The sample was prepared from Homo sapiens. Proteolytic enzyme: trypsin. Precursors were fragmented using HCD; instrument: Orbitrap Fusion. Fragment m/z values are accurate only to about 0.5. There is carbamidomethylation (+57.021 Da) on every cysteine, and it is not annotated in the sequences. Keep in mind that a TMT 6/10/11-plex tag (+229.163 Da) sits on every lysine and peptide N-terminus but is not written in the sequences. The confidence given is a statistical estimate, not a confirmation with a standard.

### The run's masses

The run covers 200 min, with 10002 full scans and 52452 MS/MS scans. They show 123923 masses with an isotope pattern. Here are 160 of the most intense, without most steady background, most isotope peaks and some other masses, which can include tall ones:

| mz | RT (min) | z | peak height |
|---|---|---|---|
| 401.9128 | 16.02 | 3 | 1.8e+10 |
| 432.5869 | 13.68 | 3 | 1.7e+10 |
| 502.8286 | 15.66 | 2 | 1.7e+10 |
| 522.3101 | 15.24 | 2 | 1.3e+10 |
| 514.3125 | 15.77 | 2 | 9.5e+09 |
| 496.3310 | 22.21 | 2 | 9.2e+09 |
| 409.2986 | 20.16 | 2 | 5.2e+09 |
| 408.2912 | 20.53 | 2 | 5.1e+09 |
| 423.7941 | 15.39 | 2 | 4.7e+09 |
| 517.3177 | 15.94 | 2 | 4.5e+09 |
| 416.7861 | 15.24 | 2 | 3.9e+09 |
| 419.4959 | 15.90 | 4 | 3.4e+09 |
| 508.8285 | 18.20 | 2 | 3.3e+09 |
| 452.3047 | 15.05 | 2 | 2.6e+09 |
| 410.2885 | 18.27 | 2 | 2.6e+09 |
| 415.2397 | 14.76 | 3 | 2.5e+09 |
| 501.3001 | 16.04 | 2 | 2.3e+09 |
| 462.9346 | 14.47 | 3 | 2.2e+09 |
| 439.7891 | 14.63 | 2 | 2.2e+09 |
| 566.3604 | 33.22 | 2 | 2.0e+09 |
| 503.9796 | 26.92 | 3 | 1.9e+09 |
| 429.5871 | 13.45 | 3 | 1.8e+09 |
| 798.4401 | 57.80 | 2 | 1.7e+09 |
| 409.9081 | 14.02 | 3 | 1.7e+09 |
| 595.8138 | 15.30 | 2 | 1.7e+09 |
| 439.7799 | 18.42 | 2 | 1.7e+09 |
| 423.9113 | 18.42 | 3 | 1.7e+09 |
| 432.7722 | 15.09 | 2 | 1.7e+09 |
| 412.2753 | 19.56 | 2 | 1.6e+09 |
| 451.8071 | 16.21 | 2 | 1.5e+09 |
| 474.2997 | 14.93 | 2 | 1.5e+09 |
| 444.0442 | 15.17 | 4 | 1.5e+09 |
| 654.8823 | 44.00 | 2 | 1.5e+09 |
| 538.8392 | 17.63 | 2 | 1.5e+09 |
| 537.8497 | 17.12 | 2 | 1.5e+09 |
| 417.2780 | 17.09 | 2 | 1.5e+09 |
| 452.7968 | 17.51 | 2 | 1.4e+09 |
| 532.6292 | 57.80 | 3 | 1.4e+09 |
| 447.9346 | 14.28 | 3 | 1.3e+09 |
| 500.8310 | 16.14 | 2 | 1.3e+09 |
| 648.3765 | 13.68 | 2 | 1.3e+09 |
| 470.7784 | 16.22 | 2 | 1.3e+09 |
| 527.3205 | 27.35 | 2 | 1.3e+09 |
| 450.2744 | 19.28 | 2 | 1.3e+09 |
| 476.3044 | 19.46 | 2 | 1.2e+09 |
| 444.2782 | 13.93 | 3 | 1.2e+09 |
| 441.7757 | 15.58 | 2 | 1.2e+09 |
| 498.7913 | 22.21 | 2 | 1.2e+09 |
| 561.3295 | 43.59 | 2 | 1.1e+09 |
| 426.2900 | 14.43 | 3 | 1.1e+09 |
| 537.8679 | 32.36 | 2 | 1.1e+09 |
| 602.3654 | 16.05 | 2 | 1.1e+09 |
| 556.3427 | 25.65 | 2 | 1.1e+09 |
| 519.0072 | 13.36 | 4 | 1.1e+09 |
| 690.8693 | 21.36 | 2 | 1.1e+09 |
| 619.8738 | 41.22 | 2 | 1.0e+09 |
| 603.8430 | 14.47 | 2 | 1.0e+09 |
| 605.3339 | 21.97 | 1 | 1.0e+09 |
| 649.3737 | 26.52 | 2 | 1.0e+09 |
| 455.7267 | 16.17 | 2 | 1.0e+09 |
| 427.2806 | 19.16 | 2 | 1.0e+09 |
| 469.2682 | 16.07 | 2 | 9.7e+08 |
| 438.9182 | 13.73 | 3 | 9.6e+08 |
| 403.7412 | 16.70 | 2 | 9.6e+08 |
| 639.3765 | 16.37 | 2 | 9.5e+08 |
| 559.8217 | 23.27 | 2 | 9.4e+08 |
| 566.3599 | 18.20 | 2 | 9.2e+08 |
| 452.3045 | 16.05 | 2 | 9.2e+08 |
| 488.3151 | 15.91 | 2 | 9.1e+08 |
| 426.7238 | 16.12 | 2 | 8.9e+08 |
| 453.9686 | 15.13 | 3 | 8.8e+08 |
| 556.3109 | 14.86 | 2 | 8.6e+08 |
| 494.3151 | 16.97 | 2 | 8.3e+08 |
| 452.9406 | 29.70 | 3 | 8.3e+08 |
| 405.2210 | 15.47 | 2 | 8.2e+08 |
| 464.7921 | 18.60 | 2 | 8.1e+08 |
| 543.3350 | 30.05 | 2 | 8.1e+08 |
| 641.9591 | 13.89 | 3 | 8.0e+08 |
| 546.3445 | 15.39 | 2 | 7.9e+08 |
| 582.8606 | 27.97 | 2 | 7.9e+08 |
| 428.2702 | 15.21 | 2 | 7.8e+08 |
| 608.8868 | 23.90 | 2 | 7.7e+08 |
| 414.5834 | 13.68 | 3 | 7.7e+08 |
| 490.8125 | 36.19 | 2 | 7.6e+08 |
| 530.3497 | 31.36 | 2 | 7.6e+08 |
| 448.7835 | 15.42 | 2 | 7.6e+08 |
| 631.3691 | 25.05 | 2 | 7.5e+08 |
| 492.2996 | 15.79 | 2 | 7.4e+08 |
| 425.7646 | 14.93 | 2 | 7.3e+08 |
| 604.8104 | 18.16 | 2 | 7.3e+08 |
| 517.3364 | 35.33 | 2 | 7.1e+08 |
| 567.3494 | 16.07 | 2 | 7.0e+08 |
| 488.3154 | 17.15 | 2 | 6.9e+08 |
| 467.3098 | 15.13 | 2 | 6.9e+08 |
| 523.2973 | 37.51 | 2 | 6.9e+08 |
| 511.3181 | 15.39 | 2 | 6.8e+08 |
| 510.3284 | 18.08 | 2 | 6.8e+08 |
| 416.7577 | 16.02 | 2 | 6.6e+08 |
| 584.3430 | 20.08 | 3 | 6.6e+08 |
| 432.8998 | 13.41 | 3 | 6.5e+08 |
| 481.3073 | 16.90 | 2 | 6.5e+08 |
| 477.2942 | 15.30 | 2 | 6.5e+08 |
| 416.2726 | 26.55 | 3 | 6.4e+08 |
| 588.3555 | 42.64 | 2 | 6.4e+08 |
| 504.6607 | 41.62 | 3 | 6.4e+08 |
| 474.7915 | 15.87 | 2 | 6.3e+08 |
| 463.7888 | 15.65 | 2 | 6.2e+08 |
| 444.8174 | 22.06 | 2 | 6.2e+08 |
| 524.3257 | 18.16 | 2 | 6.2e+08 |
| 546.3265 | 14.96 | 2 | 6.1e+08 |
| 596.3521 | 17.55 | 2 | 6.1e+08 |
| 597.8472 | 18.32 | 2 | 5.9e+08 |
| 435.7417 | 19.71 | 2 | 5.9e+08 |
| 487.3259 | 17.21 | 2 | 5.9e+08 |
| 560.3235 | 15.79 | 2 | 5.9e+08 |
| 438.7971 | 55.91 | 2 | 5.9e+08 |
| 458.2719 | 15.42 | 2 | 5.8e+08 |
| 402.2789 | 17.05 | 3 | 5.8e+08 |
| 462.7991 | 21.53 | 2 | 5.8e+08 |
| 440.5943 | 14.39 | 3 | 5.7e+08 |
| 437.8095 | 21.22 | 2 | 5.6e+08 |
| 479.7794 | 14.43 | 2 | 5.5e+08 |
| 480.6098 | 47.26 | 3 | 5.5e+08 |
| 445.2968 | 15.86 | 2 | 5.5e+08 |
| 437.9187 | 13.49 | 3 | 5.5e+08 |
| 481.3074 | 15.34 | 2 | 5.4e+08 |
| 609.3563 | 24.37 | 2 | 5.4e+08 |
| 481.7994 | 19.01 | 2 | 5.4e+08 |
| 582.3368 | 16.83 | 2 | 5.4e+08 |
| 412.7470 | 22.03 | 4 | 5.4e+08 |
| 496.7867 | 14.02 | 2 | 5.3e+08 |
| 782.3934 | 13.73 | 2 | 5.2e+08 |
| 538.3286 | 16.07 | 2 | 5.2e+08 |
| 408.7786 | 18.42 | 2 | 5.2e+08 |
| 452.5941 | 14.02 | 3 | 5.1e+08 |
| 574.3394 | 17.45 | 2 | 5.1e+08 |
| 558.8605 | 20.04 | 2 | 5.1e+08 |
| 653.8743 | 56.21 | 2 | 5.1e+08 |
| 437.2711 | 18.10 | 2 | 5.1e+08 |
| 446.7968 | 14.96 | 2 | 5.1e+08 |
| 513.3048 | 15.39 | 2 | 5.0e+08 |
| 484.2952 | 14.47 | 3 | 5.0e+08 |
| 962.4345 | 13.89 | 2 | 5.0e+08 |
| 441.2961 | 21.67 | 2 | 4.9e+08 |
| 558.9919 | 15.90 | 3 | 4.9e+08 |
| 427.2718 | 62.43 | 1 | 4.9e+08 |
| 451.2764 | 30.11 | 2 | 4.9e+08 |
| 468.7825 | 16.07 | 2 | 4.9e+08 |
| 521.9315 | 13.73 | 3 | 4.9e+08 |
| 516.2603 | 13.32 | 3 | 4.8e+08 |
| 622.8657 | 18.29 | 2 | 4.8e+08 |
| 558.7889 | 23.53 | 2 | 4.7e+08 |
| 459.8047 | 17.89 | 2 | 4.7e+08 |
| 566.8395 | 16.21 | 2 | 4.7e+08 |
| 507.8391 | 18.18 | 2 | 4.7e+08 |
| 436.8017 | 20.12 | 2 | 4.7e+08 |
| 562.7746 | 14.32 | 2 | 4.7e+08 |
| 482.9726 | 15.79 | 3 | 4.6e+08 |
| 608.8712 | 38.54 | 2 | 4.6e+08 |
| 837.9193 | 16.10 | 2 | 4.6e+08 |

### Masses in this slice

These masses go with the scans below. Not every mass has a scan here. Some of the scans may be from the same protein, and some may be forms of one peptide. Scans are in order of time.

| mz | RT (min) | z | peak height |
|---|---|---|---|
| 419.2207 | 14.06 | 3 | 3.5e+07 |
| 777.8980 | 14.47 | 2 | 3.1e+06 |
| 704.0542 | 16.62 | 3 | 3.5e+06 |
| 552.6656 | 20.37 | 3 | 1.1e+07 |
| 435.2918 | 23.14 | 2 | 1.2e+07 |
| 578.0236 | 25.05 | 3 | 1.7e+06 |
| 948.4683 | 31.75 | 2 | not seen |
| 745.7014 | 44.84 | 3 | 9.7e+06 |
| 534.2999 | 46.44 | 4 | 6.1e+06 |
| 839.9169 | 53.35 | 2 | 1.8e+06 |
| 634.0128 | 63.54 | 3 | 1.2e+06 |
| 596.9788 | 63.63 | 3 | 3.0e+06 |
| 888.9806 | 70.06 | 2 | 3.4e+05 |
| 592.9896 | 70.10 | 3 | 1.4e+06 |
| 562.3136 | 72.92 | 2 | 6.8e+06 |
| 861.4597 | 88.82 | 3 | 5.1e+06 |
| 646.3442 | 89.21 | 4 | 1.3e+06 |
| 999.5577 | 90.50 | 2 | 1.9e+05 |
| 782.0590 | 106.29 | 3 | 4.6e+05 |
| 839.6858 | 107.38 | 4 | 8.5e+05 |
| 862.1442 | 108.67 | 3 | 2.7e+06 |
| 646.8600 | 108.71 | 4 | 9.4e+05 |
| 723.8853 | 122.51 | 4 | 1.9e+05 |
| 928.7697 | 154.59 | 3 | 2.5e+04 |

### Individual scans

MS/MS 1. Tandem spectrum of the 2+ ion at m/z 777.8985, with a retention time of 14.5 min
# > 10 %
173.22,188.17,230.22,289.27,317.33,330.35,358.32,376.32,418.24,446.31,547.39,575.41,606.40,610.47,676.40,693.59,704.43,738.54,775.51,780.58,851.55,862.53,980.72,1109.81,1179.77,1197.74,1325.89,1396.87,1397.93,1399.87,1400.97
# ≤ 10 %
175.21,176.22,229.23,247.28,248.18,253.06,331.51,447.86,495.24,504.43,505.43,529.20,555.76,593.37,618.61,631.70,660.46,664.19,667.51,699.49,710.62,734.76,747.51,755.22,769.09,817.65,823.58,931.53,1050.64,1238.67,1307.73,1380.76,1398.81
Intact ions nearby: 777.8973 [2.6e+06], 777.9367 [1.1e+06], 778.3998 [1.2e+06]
Ions assigned:
mz,ion
289.27,a1+
317.33,b1+
358.32,y1-H2O+
376.32,y1+
418.24,a2+
446.31,b2+
505.43,y2+
547.39,a3+
575.41,b3+
606.40,y3+
676.40,a4+ or y4-NH3+
693.59,y4+
704.43,b4+
747.51,a5+
769.09,parent-H2O++
775.51,b5+
780.58,y5+
851.55,y6+
862.53,b6+
931.53,b7-H2O+
980.72,y7+
1050.64,b8+
1109.81,y8+
1179.77,b9+
1238.67,y9+
Best match: SEEEASSTEK (firm)
Protein: Nucleolar protein 12 (NOL12, Q9UGY1)

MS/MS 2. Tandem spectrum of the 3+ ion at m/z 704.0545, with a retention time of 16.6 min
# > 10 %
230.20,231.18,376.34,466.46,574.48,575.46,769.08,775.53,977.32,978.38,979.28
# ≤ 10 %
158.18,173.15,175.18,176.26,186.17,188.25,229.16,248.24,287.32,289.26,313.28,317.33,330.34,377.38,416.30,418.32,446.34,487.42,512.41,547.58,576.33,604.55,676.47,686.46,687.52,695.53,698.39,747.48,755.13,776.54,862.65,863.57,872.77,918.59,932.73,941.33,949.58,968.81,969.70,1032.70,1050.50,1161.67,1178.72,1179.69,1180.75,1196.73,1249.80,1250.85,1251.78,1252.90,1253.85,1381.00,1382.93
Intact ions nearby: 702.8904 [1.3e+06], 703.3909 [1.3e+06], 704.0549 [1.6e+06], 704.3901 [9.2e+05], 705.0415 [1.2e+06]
Compared with scan 1, the neutral mass is about 555.36 Da heavier. The peaks in common include that scan's b1+, b2+, b5+, b6+, b8+, b9+ and y1+.
Ions assigned:
mz,ion
289.26,a1+
317.33,b1+
376.34,y1+
377.38,y1+ isotope
418.32,a2+
446.34,b2+
466.46,y4++ or b7-H2O++
574.48,y3+
676.47,a4+
686.46,b4-H2O+
747.48,a5+
775.53,b5+
776.54,b5+ isotope
862.65,b6+
949.58,b7+
1032.70,b8-H2O+
1050.50,b8+
1161.67,b9-H2O+
1179.69,b9+
1180.75,b9+ isotope
Best match: SEEEASSTEKPTK (firm)
Protein: Nucleolar protein 12 (NOL12, Q9UGY1)

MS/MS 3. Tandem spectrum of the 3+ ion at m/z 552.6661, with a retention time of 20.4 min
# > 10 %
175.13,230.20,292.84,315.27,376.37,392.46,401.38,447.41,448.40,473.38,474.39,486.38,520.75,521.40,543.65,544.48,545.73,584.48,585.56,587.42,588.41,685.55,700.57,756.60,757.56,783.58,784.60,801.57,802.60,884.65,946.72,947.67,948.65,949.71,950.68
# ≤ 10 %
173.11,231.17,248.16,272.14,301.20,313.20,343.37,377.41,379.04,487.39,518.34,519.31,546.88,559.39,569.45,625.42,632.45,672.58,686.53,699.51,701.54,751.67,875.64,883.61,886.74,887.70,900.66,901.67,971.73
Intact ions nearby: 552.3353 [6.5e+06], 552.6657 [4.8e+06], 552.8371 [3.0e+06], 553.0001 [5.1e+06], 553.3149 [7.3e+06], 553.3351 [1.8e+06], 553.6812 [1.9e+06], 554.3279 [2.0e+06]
Ions assigned:
mz,ion
292.84,y3++
301.20,b1+
343.37,y4++
376.37,y1+
377.41,y1+ isotope
379.04,y5++
392.46,b6-H2O++
401.38,b6++
447.41,y2+
448.40,y2+ isotope
486.38,b3+
559.39,a4+
569.45,b4-H2O+
584.48,y3+
585.56,y3+ isotope
587.42,b4+
588.41,b4+ isotope
685.55,y4+
686.53,y4+ isotope
700.57,b5+
701.54,b5+ isotope
756.60,y5+
783.58,b6-H2O+
784.60,b6-H2O+ isotope
801.57,b6+
802.60,b6+ isotope
900.66,b7+
971.73,b8+
Best match: AGQTITVATHAK (firm)
Protein: Nuclear factor related to kappa-B-binding protein (NFRKB, Q6P4R8)

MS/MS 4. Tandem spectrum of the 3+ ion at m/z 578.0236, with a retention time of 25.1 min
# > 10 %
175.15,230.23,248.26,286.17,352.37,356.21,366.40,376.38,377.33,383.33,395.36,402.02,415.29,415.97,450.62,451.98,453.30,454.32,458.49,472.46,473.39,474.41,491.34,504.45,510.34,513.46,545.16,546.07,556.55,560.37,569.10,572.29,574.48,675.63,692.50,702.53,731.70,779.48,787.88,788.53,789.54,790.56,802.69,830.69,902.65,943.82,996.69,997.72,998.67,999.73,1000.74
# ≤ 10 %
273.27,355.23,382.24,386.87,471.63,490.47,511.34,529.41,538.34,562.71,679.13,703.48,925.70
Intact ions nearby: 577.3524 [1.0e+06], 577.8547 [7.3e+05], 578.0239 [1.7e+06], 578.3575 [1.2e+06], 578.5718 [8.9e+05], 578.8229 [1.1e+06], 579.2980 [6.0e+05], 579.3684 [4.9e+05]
Ions assigned:
mz,ion
366.40,b3++
376.38,y1+
377.33,y1+ isotope
395.36,y5++
415.97,b4++
451.98,y6++
472.46,b5++
473.39,y2-H2O+
491.34,y2+
545.16,y8++
569.10,b7-H2O++
572.29,parent-H2O+++
679.13,b9++
692.50,y4+
789.54,y5+
790.56,y5+ isotope
802.69,a4+
830.69,b4+
902.65,y6+
925.70,b5-H2O+
943.82,b5+
Best match: KGSVLPNSDK (firm)
Protein: Sterol carrier protein 2 (SCP2, P22307)

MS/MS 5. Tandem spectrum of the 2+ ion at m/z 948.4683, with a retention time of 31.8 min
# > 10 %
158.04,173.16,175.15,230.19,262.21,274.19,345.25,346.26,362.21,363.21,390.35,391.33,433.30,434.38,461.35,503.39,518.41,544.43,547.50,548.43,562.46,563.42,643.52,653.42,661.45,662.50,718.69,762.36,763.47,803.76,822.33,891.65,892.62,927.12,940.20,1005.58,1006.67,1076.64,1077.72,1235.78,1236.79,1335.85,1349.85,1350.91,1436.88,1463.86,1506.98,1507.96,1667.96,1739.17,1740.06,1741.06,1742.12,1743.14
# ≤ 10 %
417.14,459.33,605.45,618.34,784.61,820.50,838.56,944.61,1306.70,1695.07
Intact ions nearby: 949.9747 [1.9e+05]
Ions assigned:
mz,ion
175.15,y1+
262.21,y2+
345.25,y3-H2O+
346.26,y3-NH3+
362.21,a1+
390.35,b1+
391.33,b1+ isotope
433.30,a2+
434.38,y4+
461.35,b2+
503.39,y10++
544.43,b3-H2O+
547.50,y5+
562.46,b3+
563.42,b3+ isotope
618.34,y12++
643.52,b4-H2O+
661.45,b4+
662.50,y6+
718.69,y14++
820.50,y8+
891.65,b6+ or y9+
1005.58,b7+ or y10+
1076.64,b8+
1235.78,y12+
1349.85,b11+
1506.98,y15+
Best match: CATVTENATGDLATSR (firm)
Protein: Kunitz-type protease inhibitor 2 (SPINT2, O43291)

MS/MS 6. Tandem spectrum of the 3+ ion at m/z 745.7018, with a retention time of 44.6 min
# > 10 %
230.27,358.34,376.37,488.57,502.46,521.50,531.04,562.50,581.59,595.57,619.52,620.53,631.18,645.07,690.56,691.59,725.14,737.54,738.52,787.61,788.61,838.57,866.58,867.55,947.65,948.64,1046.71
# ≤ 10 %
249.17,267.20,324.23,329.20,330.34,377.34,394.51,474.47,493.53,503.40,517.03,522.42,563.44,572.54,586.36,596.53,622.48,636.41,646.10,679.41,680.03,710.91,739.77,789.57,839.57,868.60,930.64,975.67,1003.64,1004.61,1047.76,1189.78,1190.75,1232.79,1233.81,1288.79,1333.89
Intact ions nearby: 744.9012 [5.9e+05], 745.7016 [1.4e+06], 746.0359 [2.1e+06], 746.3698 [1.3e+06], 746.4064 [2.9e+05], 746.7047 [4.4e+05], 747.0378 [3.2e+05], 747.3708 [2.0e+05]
Ions assigned:
mz,ion
358.34,y1-H2O+
376.37,y1+
377.34,y1+ isotope
488.57,y6++
502.46,b7++
586.36,b8-H2O++
595.57,b8++
631.18,b9++
636.41,y9-H2O++
725.14,y10++
739.77,parent-H2O+++
930.64,b14++
975.67,y6+
1003.64,b7+
1004.61,b7+ isotope
1046.71,y7+
1047.76,y7+ isotope
1189.78,b8+
1190.75,b8+ isotope
1232.79,y8+
1233.81,y8+ isotope
Best match: CPLEGCGWAFTTSYK (good)
Protein: Zinc finger protein ZXDC (ZXDC, Q2QGD7)

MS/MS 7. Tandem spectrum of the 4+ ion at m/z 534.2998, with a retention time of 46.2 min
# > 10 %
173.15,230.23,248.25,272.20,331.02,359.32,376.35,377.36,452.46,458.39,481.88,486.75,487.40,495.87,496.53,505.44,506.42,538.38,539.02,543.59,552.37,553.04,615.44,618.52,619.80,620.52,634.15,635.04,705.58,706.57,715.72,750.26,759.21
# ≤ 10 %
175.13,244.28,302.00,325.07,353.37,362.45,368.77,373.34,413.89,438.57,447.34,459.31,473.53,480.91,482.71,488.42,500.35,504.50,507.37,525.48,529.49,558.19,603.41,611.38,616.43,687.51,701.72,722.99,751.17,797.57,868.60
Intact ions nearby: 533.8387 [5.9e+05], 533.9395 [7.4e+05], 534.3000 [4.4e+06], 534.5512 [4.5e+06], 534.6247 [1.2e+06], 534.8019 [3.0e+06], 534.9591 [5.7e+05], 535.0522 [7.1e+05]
Ions assigned:
mz,ion
353.37,y4++
359.32,b1+
376.35,y1+
377.36,y1+ isotope
452.46,y6++
487.40,y2-H2O+
505.44,y2+
506.42,y2+ isotope
552.37,b5++
687.51,y4-H2O+
705.58,y4+
706.57,y4+ isotope
715.72,b8++
Best match: EEEEKQVVEAEK (firm)
Protein: SEC23-interacting protein (SEC23IP, Q9Y6Y8)

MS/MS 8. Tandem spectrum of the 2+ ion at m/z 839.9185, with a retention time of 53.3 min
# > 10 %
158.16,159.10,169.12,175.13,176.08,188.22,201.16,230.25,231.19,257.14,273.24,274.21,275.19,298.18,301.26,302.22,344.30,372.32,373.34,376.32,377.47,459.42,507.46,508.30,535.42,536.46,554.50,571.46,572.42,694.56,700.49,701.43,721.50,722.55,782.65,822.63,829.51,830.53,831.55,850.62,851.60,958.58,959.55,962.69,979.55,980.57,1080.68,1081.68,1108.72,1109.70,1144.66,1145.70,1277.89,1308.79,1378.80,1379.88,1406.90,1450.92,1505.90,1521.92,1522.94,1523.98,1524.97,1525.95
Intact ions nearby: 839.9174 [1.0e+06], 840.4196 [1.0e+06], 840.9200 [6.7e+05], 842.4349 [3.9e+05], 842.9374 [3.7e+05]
Ions assigned:
mz,ion
158.16,y1-NH3+
159.10,imm(W)
175.13,y1+
273.24,a1+
274.21,y2+
301.26,b1+
344.30,a2+
372.32,b2+
373.34,b2+ isotope
507.46,a3+
535.42,b3+
571.46,y5+
700.49,y6+
721.50,b4+
829.51,y7+
850.62,b5+
958.58,y8+
979.55,b6+
1108.72,b7+
1144.66,y9+
1378.80,y11+
Best match: AAYWEEEPAEVR (firm)
Protein: SEC23-interacting protein (SEC23IP, Q9Y6Y8)

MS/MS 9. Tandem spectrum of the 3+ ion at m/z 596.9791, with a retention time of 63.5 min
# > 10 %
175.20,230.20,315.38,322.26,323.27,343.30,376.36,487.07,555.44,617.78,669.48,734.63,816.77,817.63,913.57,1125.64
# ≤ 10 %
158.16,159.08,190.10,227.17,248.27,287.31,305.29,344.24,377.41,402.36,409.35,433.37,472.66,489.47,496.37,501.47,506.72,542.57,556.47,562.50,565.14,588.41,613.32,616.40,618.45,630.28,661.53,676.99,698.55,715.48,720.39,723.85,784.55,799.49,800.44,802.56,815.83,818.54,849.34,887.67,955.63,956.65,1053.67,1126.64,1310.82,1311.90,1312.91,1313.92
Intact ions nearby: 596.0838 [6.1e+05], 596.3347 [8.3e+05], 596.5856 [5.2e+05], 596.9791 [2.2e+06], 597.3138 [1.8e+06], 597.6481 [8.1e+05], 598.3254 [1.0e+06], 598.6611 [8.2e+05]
Ions assigned:
mz,ion
158.16,y1-NH3+
175.20,y1+
305.29,y2-NH3+
315.38,a1+
322.26,y2+
343.30,b1+
409.35,y7++
487.07,b6++
555.44,b3+
556.47,b3+ isotope
617.78,y10++
669.48,b4+
676.99,b10++
720.39,y6+
723.85,y12++
734.63,b11++
817.63,y7+
818.54,y7+ isotope
Best match: LPDNFRPPGEDFR (firm)
Protein: RNA-binding protein 12B (RBM12B, Q8IXT5)

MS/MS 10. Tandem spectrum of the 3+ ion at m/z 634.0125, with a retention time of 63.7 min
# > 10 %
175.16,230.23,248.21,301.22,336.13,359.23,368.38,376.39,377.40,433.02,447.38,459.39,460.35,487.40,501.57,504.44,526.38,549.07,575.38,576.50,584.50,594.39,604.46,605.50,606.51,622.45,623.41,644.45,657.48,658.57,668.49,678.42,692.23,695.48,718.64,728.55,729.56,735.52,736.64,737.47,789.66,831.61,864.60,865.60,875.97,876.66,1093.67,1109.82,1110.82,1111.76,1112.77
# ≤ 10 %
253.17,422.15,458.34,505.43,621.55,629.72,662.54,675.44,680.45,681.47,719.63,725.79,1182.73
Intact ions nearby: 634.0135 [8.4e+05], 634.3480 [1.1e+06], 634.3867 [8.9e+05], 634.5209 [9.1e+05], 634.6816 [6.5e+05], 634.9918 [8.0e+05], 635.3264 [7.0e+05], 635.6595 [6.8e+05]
Ions assigned:
mz,ion
230.23,b3++
301.22,b1+
376.39,y1+
377.40,y1+ isotope
433.02,b6++
459.39,b3+
487.40,y2-NH3+
504.44,y2+
505.43,y2+ isotope
604.46,b4-H2O+
605.50,y3+
606.51,y3+ isotope
622.45,b4+
623.41,b4+ isotope
718.64,y4+
719.63,y4+ isotope
735.52,b5+
736.64,b5+ isotope
789.66,y5+
864.60,b6+
865.60,b6+ isotope
876.66,y6+
1093.67,b8-H2O+
1111.76,b8+
1112.77,b8+ isotope
1182.73,b9+
Best match: AASYIECSALTQK (firm)
Protein: Rho-related GTP-binding protein RhoU (RHOU, Q7L0Q8)

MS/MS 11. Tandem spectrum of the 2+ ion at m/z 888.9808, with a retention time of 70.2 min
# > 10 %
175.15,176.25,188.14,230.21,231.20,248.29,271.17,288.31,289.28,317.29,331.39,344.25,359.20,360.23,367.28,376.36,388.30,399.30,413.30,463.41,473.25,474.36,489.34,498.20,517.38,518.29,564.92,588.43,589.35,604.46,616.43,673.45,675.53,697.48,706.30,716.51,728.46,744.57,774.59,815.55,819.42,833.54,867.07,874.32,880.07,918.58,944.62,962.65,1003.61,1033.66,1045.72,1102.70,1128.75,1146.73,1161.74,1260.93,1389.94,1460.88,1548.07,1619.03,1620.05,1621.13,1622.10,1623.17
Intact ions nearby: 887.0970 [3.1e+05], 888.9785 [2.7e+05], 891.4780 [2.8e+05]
Ions assigned:
mz,ion
175.15,y1+
288.31,y2+
317.29,b1+
360.23,a2+
388.30,b2+
399.30,y3-H2O+
489.34,a3+
517.38,b3+
588.43,a4+
616.43,b4+
673.45,b5+
716.51,a6+
744.57,b6+
815.55,b7+
833.54,y7+
880.07,parent-H2O++
944.62,b8+
962.65,y8+
1033.66,y9+
1045.72,b9+
1128.75,b10-H2O+
1146.73,b10+
1161.74,y11+
1389.94,y13+
1460.88,y14+
Best match: SAEVGAAETTLTELR (firm)
Protein: Keratin, type I cytoskeletal 18 (KRT18, P05783) (or a close relative)

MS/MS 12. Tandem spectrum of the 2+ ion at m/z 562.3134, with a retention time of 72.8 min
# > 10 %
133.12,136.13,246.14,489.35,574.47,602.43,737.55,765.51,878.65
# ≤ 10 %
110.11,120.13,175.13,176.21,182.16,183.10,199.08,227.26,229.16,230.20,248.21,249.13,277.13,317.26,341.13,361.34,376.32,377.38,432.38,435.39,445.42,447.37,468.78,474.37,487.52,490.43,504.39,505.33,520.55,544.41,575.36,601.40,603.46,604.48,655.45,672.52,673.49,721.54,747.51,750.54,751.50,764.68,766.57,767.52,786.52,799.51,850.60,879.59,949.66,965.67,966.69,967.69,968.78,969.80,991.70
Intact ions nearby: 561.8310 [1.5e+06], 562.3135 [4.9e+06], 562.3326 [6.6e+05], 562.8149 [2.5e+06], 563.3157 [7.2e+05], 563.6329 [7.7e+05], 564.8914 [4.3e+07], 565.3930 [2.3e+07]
Ions assigned:
mz,ion
133.12,y1+
136.13,imm(Y)
229.16,y2-NH3+
246.14,y2+
317.26,b1+
432.38,b2+
489.35,b3+
490.43,b3+ isotope
574.47,a4+
602.43,b4+
603.46,b4+ isotope
737.55,a5+
765.51,b5+
766.57,b5+ isotope
850.60,a6+
878.65,b6+
879.59,b6+ isotope
991.70,b7+
Best match: SDGIYIIN (firm)
Protein: Small ribosomal subunit protein uS2 (RPSA, P08865) (or a close relative)

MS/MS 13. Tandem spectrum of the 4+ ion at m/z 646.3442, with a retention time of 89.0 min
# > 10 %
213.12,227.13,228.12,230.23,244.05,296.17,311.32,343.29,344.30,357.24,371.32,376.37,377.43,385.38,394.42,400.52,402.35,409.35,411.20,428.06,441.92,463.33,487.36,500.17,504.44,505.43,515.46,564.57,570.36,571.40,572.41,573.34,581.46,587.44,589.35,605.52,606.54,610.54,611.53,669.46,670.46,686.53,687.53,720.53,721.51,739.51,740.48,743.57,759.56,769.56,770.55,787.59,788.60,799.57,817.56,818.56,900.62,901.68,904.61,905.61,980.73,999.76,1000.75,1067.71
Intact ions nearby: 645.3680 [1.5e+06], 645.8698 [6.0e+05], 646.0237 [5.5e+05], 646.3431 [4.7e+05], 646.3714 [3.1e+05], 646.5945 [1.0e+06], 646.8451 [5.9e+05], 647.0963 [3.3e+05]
Ions assigned:
mz,ion
376.37,y1+
377.43,y1+ isotope
402.35,b2+
409.35,y5++
487.36,a3+ or y2-NH3+
504.44,y2+
505.43,y2+ isotope
515.46,b3+
564.57,b9++
572.41,b4+
587.44,y3-H2O+
605.52,y3+
606.54,y3+ isotope
669.46,b11-H2O++ or b5-NH3+
686.53,b5+
720.53,y4+
721.51,y4+ isotope
759.56,a6+
769.56,b6-H2O+
787.59,b6+
788.60,b6+ isotope
799.57,y5-H2O+
817.56,y5+
818.56,y5+ isotope
900.62,b7+
901.68,b7+ isotope
904.61,y6+
905.61,y6+ isotope
980.73,b16-H2O++
999.76,b8+
1000.75,b8+ isotope
1067.71,y7+
Best match: TAIGNTLVQDICYSPDTQK (firm)
Protein: Phenazine biosynthesis-like domain-containing protein (PBLD, P30039)

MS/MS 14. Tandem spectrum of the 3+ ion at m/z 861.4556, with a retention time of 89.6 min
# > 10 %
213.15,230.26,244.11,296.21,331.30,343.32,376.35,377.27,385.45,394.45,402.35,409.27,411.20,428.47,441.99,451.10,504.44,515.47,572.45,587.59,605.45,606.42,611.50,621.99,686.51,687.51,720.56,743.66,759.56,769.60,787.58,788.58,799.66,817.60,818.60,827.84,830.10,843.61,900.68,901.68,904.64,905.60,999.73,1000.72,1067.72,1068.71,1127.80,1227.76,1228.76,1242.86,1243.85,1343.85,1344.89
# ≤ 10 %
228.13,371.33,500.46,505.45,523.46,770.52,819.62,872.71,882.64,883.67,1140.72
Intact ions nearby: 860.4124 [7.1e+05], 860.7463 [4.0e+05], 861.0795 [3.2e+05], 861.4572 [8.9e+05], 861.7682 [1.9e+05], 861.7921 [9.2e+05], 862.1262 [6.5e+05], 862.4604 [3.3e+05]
Same neutral mass as scan 13, in a different charge state. The peaks in common include that scan's b8+, y1+, y2+, y3+, y4+, y5+, y6+ and y7+.
Ions assigned:
mz,ion
331.30,b1+
376.35,y1+
377.27,y1+ isotope
394.45,b6++
402.35,b2+
504.44,y2+
505.45,y2+ isotope
515.47,b3+
572.45,b4+
605.45,y3+
606.42,y3+ isotope
621.99,b10++
686.51,b5+
687.51,b5+ isotope
720.56,y4+
759.56,a6+
769.60,b6-H2O+
787.58,b6+
788.58,b6+ isotope
817.60,y5+
818.60,y5+ isotope
872.71,a7+
882.64,b7-H2O+
883.67,b7-NH3+ or b14++
900.68,b7+
901.68,b7+ isotope
904.64,y6+
905.60,y6+ isotope
999.73,b8+
1000.72,b8+ isotope
1067.72,y7+
1068.71,y7+ isotope
1127.80,b9+
1227.76,y8+
1228.76,y8+ isotope
1242.86,b10+
1243.85,b10+ isotope
Best match: TAIGNTLVQDICYSPDTQK (firm)
Protein: Phenazine biosynthesis-like domain-containing protein (PBLD, P30039)

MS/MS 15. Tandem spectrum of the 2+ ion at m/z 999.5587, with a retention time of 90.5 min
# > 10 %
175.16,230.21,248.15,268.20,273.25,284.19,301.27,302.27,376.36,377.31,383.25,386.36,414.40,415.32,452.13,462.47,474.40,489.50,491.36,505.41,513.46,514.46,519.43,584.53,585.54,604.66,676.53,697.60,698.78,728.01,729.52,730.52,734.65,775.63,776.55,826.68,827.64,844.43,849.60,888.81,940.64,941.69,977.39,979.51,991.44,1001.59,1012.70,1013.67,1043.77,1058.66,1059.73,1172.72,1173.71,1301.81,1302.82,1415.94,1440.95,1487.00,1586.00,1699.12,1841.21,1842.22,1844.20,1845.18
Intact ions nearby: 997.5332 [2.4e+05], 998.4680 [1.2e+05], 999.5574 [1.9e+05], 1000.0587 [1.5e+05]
Ions assigned:
mz,ion
175.16,y1+
273.25,a1+
301.27,b1+
377.31,y3+
386.36,a2+
414.40,b2+
415.32,b2+ isotope
513.46,b3+
514.46,b3+ isotope
584.53,b4+
585.54,b4+ isotope
676.53,y6+
697.60,b5+
698.78,b5+ isotope
734.65,y14-H2O++
775.63,y7+
826.68,b6+
849.60,y16++
940.64,b7+
1058.66,y10+
1059.73,y10+ isotope
1172.72,y11+
1301.81,y12+
1302.82,y12+ isotope
Best match: AIVAIENPADVSVISS(+27.99)R (speculative) / AIVAIENPADVS(+27.99)VISSR (speculative) / AIVAIENPADVSVIS(+27.99)SR (speculative)
The fragments leave the site open.
Protein: Small ribosomal subunit protein uS2 (RPSA, P08865) (or a close relative)

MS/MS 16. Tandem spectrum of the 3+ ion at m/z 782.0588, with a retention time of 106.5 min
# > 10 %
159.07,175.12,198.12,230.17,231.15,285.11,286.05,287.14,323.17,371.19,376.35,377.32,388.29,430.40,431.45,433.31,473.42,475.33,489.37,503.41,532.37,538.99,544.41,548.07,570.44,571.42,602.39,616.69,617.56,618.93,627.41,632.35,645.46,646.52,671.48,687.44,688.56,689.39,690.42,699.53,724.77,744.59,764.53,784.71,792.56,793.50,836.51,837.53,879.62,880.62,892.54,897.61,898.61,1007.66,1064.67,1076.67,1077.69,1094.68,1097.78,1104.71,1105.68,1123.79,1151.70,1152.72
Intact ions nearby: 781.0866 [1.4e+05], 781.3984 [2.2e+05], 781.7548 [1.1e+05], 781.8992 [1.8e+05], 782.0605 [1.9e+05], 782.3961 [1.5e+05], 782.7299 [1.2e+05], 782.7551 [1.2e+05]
Ions assigned:
mz,ion
175.12,y1+
388.29,y3+
430.40,b2+
475.33,y8++
503.41,y4+
544.41,b3+
548.07,b8++
627.41,b4-H2O+
632.35,y5+
645.46,b4+
646.52,b4+ isotope
671.48,y6-H2O+
689.39,y6+
764.53,a5+
792.56,b5+
793.50,b5+ isotope
836.51,y7+
837.53,y7+ isotope
879.62,b6+
880.62,b6+ isotope
1007.66,b7+
1064.67,y9+
1076.67,b8-H2O+ or b18-H2O++
1094.68,b8+
1151.70,y10+
1152.72,y10+ isotope
Best match: TVNTFSQSVSS(+27.99)LFGEDNVR (fair) / TVNTFSQSVS(+27.99)SLFGEDNVR (speculative)
The fragments leave the site open.
Protein: BRI3-binding protein (BRI3BP, Q8WY22)

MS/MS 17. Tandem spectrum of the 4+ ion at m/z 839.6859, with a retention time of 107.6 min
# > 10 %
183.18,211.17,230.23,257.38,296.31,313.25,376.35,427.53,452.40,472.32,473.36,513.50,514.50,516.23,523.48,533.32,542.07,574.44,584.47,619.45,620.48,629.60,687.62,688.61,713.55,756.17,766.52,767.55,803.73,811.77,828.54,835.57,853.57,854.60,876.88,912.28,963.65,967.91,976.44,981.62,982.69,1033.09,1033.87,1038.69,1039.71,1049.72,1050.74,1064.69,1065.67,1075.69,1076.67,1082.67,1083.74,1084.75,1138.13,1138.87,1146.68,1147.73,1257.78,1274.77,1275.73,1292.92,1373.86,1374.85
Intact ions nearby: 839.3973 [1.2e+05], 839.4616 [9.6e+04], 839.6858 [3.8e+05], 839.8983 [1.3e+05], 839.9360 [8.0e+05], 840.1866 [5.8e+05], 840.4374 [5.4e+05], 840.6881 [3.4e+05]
Ions assigned:
mz,ion
257.38,y2++
376.35,y1+
427.53,b5++
472.32,b2+
513.50,y2+
514.50,y2+ isotope
584.47,y3+
619.45,b3+
620.48,b3+ isotope
687.62,y10++
713.55,y4+
756.17,y11++
766.52,b4+
767.55,b4+ isotope
828.54,y5+
853.57,b5+
854.60,b5+ isotope
876.88,y13++
912.28,y14++
963.65,b6-H2O+
976.44,y15++
981.62,b6+
982.69,b6+ isotope
1064.69,b7-H2O+
1065.67,b7-NH3+
1075.69,y7+
1076.67,y7+ isotope
1082.67,b7+
1146.68,y8+
1147.73,y8+ isotope
1257.78,y9-NH3+
1274.77,y9+ or b9-H2O+
1292.92,b9+
1373.86,y10+
1374.85,y10+ isotope
Best match: QNFFSQTPILQALQHVQASCDEAHK (firm)
Protein: Integrator complex subunit 3 (INTS3, Q68E01)

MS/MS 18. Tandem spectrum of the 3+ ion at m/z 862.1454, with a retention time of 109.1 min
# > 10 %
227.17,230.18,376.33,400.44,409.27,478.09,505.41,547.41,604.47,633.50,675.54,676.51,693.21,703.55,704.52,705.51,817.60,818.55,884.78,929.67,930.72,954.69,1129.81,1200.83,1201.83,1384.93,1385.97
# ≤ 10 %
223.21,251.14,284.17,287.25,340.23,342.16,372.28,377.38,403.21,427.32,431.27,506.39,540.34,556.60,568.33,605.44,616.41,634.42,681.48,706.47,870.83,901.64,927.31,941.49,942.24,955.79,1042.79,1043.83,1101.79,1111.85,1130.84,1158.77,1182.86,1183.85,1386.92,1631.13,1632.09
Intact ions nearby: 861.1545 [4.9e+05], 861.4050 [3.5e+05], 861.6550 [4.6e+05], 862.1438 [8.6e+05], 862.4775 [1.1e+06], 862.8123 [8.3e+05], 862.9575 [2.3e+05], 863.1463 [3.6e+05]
Ions assigned:
mz,ion
287.25,b1+
376.33,y1+
377.38,y1+ isotope
400.44,b2+
409.27,y5++
478.09,y6++
505.41,y2+
506.39,y2+ isotope
547.41,b3+
604.47,b4+
605.44,b4+ isotope
616.41,y3-NH3+
633.50,y3+
675.54,a5+
693.21,y10++
703.55,b5+
704.52,y4+
705.51,y4+ isotope
817.60,y5+
818.55,y5+ isotope
884.78,b15++
901.64,a7+
929.67,b7+
930.72,b7+ isotope
954.69,y6+
955.79,y6+ isotope
1042.79,b8+
1043.83,b8+ isotope
1111.85,b9-H2O+
1129.81,b9+
1130.84,b9+ isotope
1158.77,y8+
1182.86,b10-H2O+
1183.85,b10-H2O+ isotope
1200.83,b10+
1201.83,b10+ isotope
1384.93,y10+
1385.97,y10+ isotope
1631.13,b14+
Best match: GLFGVPELSAPEGFHIAQEK (firm)
Protein: Mitochondrial intermediate peptidase (MIPEP, Q99797)

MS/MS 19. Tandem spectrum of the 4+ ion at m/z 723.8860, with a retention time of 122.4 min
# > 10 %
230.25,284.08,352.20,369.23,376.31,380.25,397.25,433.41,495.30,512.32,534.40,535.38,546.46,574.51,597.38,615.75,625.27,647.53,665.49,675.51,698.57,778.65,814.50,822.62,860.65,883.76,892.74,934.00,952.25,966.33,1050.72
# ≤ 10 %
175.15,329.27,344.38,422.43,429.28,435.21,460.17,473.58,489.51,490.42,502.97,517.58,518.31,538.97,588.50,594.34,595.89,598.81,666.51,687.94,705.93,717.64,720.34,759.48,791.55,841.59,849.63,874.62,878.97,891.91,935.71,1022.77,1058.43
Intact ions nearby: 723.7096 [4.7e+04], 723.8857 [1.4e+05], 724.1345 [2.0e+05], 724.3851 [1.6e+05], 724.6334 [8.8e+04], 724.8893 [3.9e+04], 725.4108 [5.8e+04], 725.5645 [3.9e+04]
Ions assigned:
mz,ion
376.31,y1+
433.41,y2+
534.40,y3+
535.38,y3+ isotope
574.51,b6++
647.53,y10-H2O++ or y4-H2O+
665.49,y4+
666.51,y4+ isotope
698.57,b8++
778.65,y5+
791.55,b10++
849.63,y6+
883.76,b12-H2O++
892.74,b12++
966.33,b13++
1022.77,b14++
1058.43,b15++
Best match: KADCTITM(+15.99)ADSDFLALMTGK (firm)
Protein: Sterol carrier protein 2 (SCP2, P22307)

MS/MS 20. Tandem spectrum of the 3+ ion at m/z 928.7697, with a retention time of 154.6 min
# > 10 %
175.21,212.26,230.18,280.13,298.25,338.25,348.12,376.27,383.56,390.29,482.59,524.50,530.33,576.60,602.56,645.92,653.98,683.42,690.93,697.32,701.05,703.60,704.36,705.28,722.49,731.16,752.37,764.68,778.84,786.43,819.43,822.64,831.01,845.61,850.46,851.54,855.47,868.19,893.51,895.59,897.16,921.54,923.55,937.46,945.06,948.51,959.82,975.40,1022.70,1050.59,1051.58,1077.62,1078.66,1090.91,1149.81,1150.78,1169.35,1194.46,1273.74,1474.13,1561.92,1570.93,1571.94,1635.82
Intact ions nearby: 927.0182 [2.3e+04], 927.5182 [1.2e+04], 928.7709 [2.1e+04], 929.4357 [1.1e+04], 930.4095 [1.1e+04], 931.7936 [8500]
Ions assigned:
mz,ion
175.21,y1+
338.25,y2+
390.29,b1+
703.60,b4+
850.46,b5+
893.51,a6+
921.54,b6+
948.51,y7+
1050.59,b7+
1051.58,b7+ isotope
1077.62,y8+
Best match: CPTDFAEVPSILM(+15.99)EYFANDYR at M+1 (firm)
Protein: Mitochondrial intermediate peptidase (MIPEP, Q99797)

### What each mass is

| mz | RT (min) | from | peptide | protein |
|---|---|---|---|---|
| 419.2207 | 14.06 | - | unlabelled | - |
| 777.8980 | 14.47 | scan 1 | SEEEASSTEK | NOL12 |
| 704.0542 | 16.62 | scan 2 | SEEEASSTEKPTK | NOL12 |
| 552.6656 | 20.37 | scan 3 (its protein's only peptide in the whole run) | AGQTITVATHAK | NFRKB (rests on one peptide) |
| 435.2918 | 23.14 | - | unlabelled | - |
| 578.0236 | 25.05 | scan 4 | KGSVLPNSDK | SCP2 |
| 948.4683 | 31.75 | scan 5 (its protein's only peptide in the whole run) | CATVTENATGDLATSR | SPINT2 (rests on one peptide) |
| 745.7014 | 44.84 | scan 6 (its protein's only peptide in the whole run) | CPLEGCGWAFTTSYK | ZXDC (rests on one peptide) |
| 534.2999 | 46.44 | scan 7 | EEEEKQVVEAEK | SEC23IP |
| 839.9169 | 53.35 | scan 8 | AAYWEEEPAEVR | SEC23IP |
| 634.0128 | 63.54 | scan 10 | AASYIECSALTQK | RHOU |
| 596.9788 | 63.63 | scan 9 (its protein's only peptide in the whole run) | LPDNFRPPGEDFR | RBM12B (rests on one peptide) |
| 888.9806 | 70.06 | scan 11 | SAEVGAAETTLTELR | KRT18 (or a close relative) |
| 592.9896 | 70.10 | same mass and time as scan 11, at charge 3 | SAEVGAAETTLTELR | KRT18 (or a close relative) |
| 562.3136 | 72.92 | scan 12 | SDGIYIIN | RPSA (or a close relative) |
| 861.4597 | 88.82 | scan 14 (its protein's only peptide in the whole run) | TAIGNTLVQDICYSPDTQK | PBLD (rests on one peptide) |
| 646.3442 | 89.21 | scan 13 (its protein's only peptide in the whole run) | TAIGNTLVQDICYSPDTQK | PBLD (rests on one peptide) |
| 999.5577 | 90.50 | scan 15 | AIVAIENPADVSVISS(+27.99)R (site uncertain) | RPSA (or a close relative) |
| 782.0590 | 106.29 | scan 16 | TVNTFSQSVSS(+27.99)LFGEDNVR (site uncertain) | BRI3BP |
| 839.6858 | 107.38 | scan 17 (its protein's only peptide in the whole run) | QNFFSQTPILQALQHVQASCDEAHK | INTS3 (rests on one peptide) |
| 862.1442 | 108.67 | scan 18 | GLFGVPELSAPEGFHIAQEK | MIPEP |
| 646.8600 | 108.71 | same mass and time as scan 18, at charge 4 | GLFGVPELSAPEGFHIAQEK | MIPEP |
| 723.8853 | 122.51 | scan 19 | KADCTITM(+15.99)ADSDFLALMTGK | SCP2 |
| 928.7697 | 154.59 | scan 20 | CPTDFAEVPSILM(+15.99)EYFANDYR at M+1 | MIPEP |

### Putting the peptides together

- Scans 1 and 2: 2 peptides of Nucleolar protein 12 (NOL12, Q9UGY1). These scans cover residues 134-146 of its 213 residues.
- Scans 4 and 19: 2 peptides of Sterol carrier protein 2 (SCP2, P22307). These scans cover residues 482-511 of its 547 residues.
- Scans 7 and 8: 2 peptides of SEC23-interacting protein (SEC23IP, Q9Y6Y8). These scans cover residues 330-341 and 911-922 of its 1000 residues.
- Scans 12 and 15: 2 peptides of Small ribosomal subunit protein uS2 (RPSA, P08865). These scans cover residues 43-50 and 64-80 of its 295 residues. Each could also come from a close relative.
- Scans 18 and 20: 2 peptides of Mitochondrial intermediate peptidase (MIPEP, Q99797). These scans cover residues 64-83 and 518-538 of its 713 residues.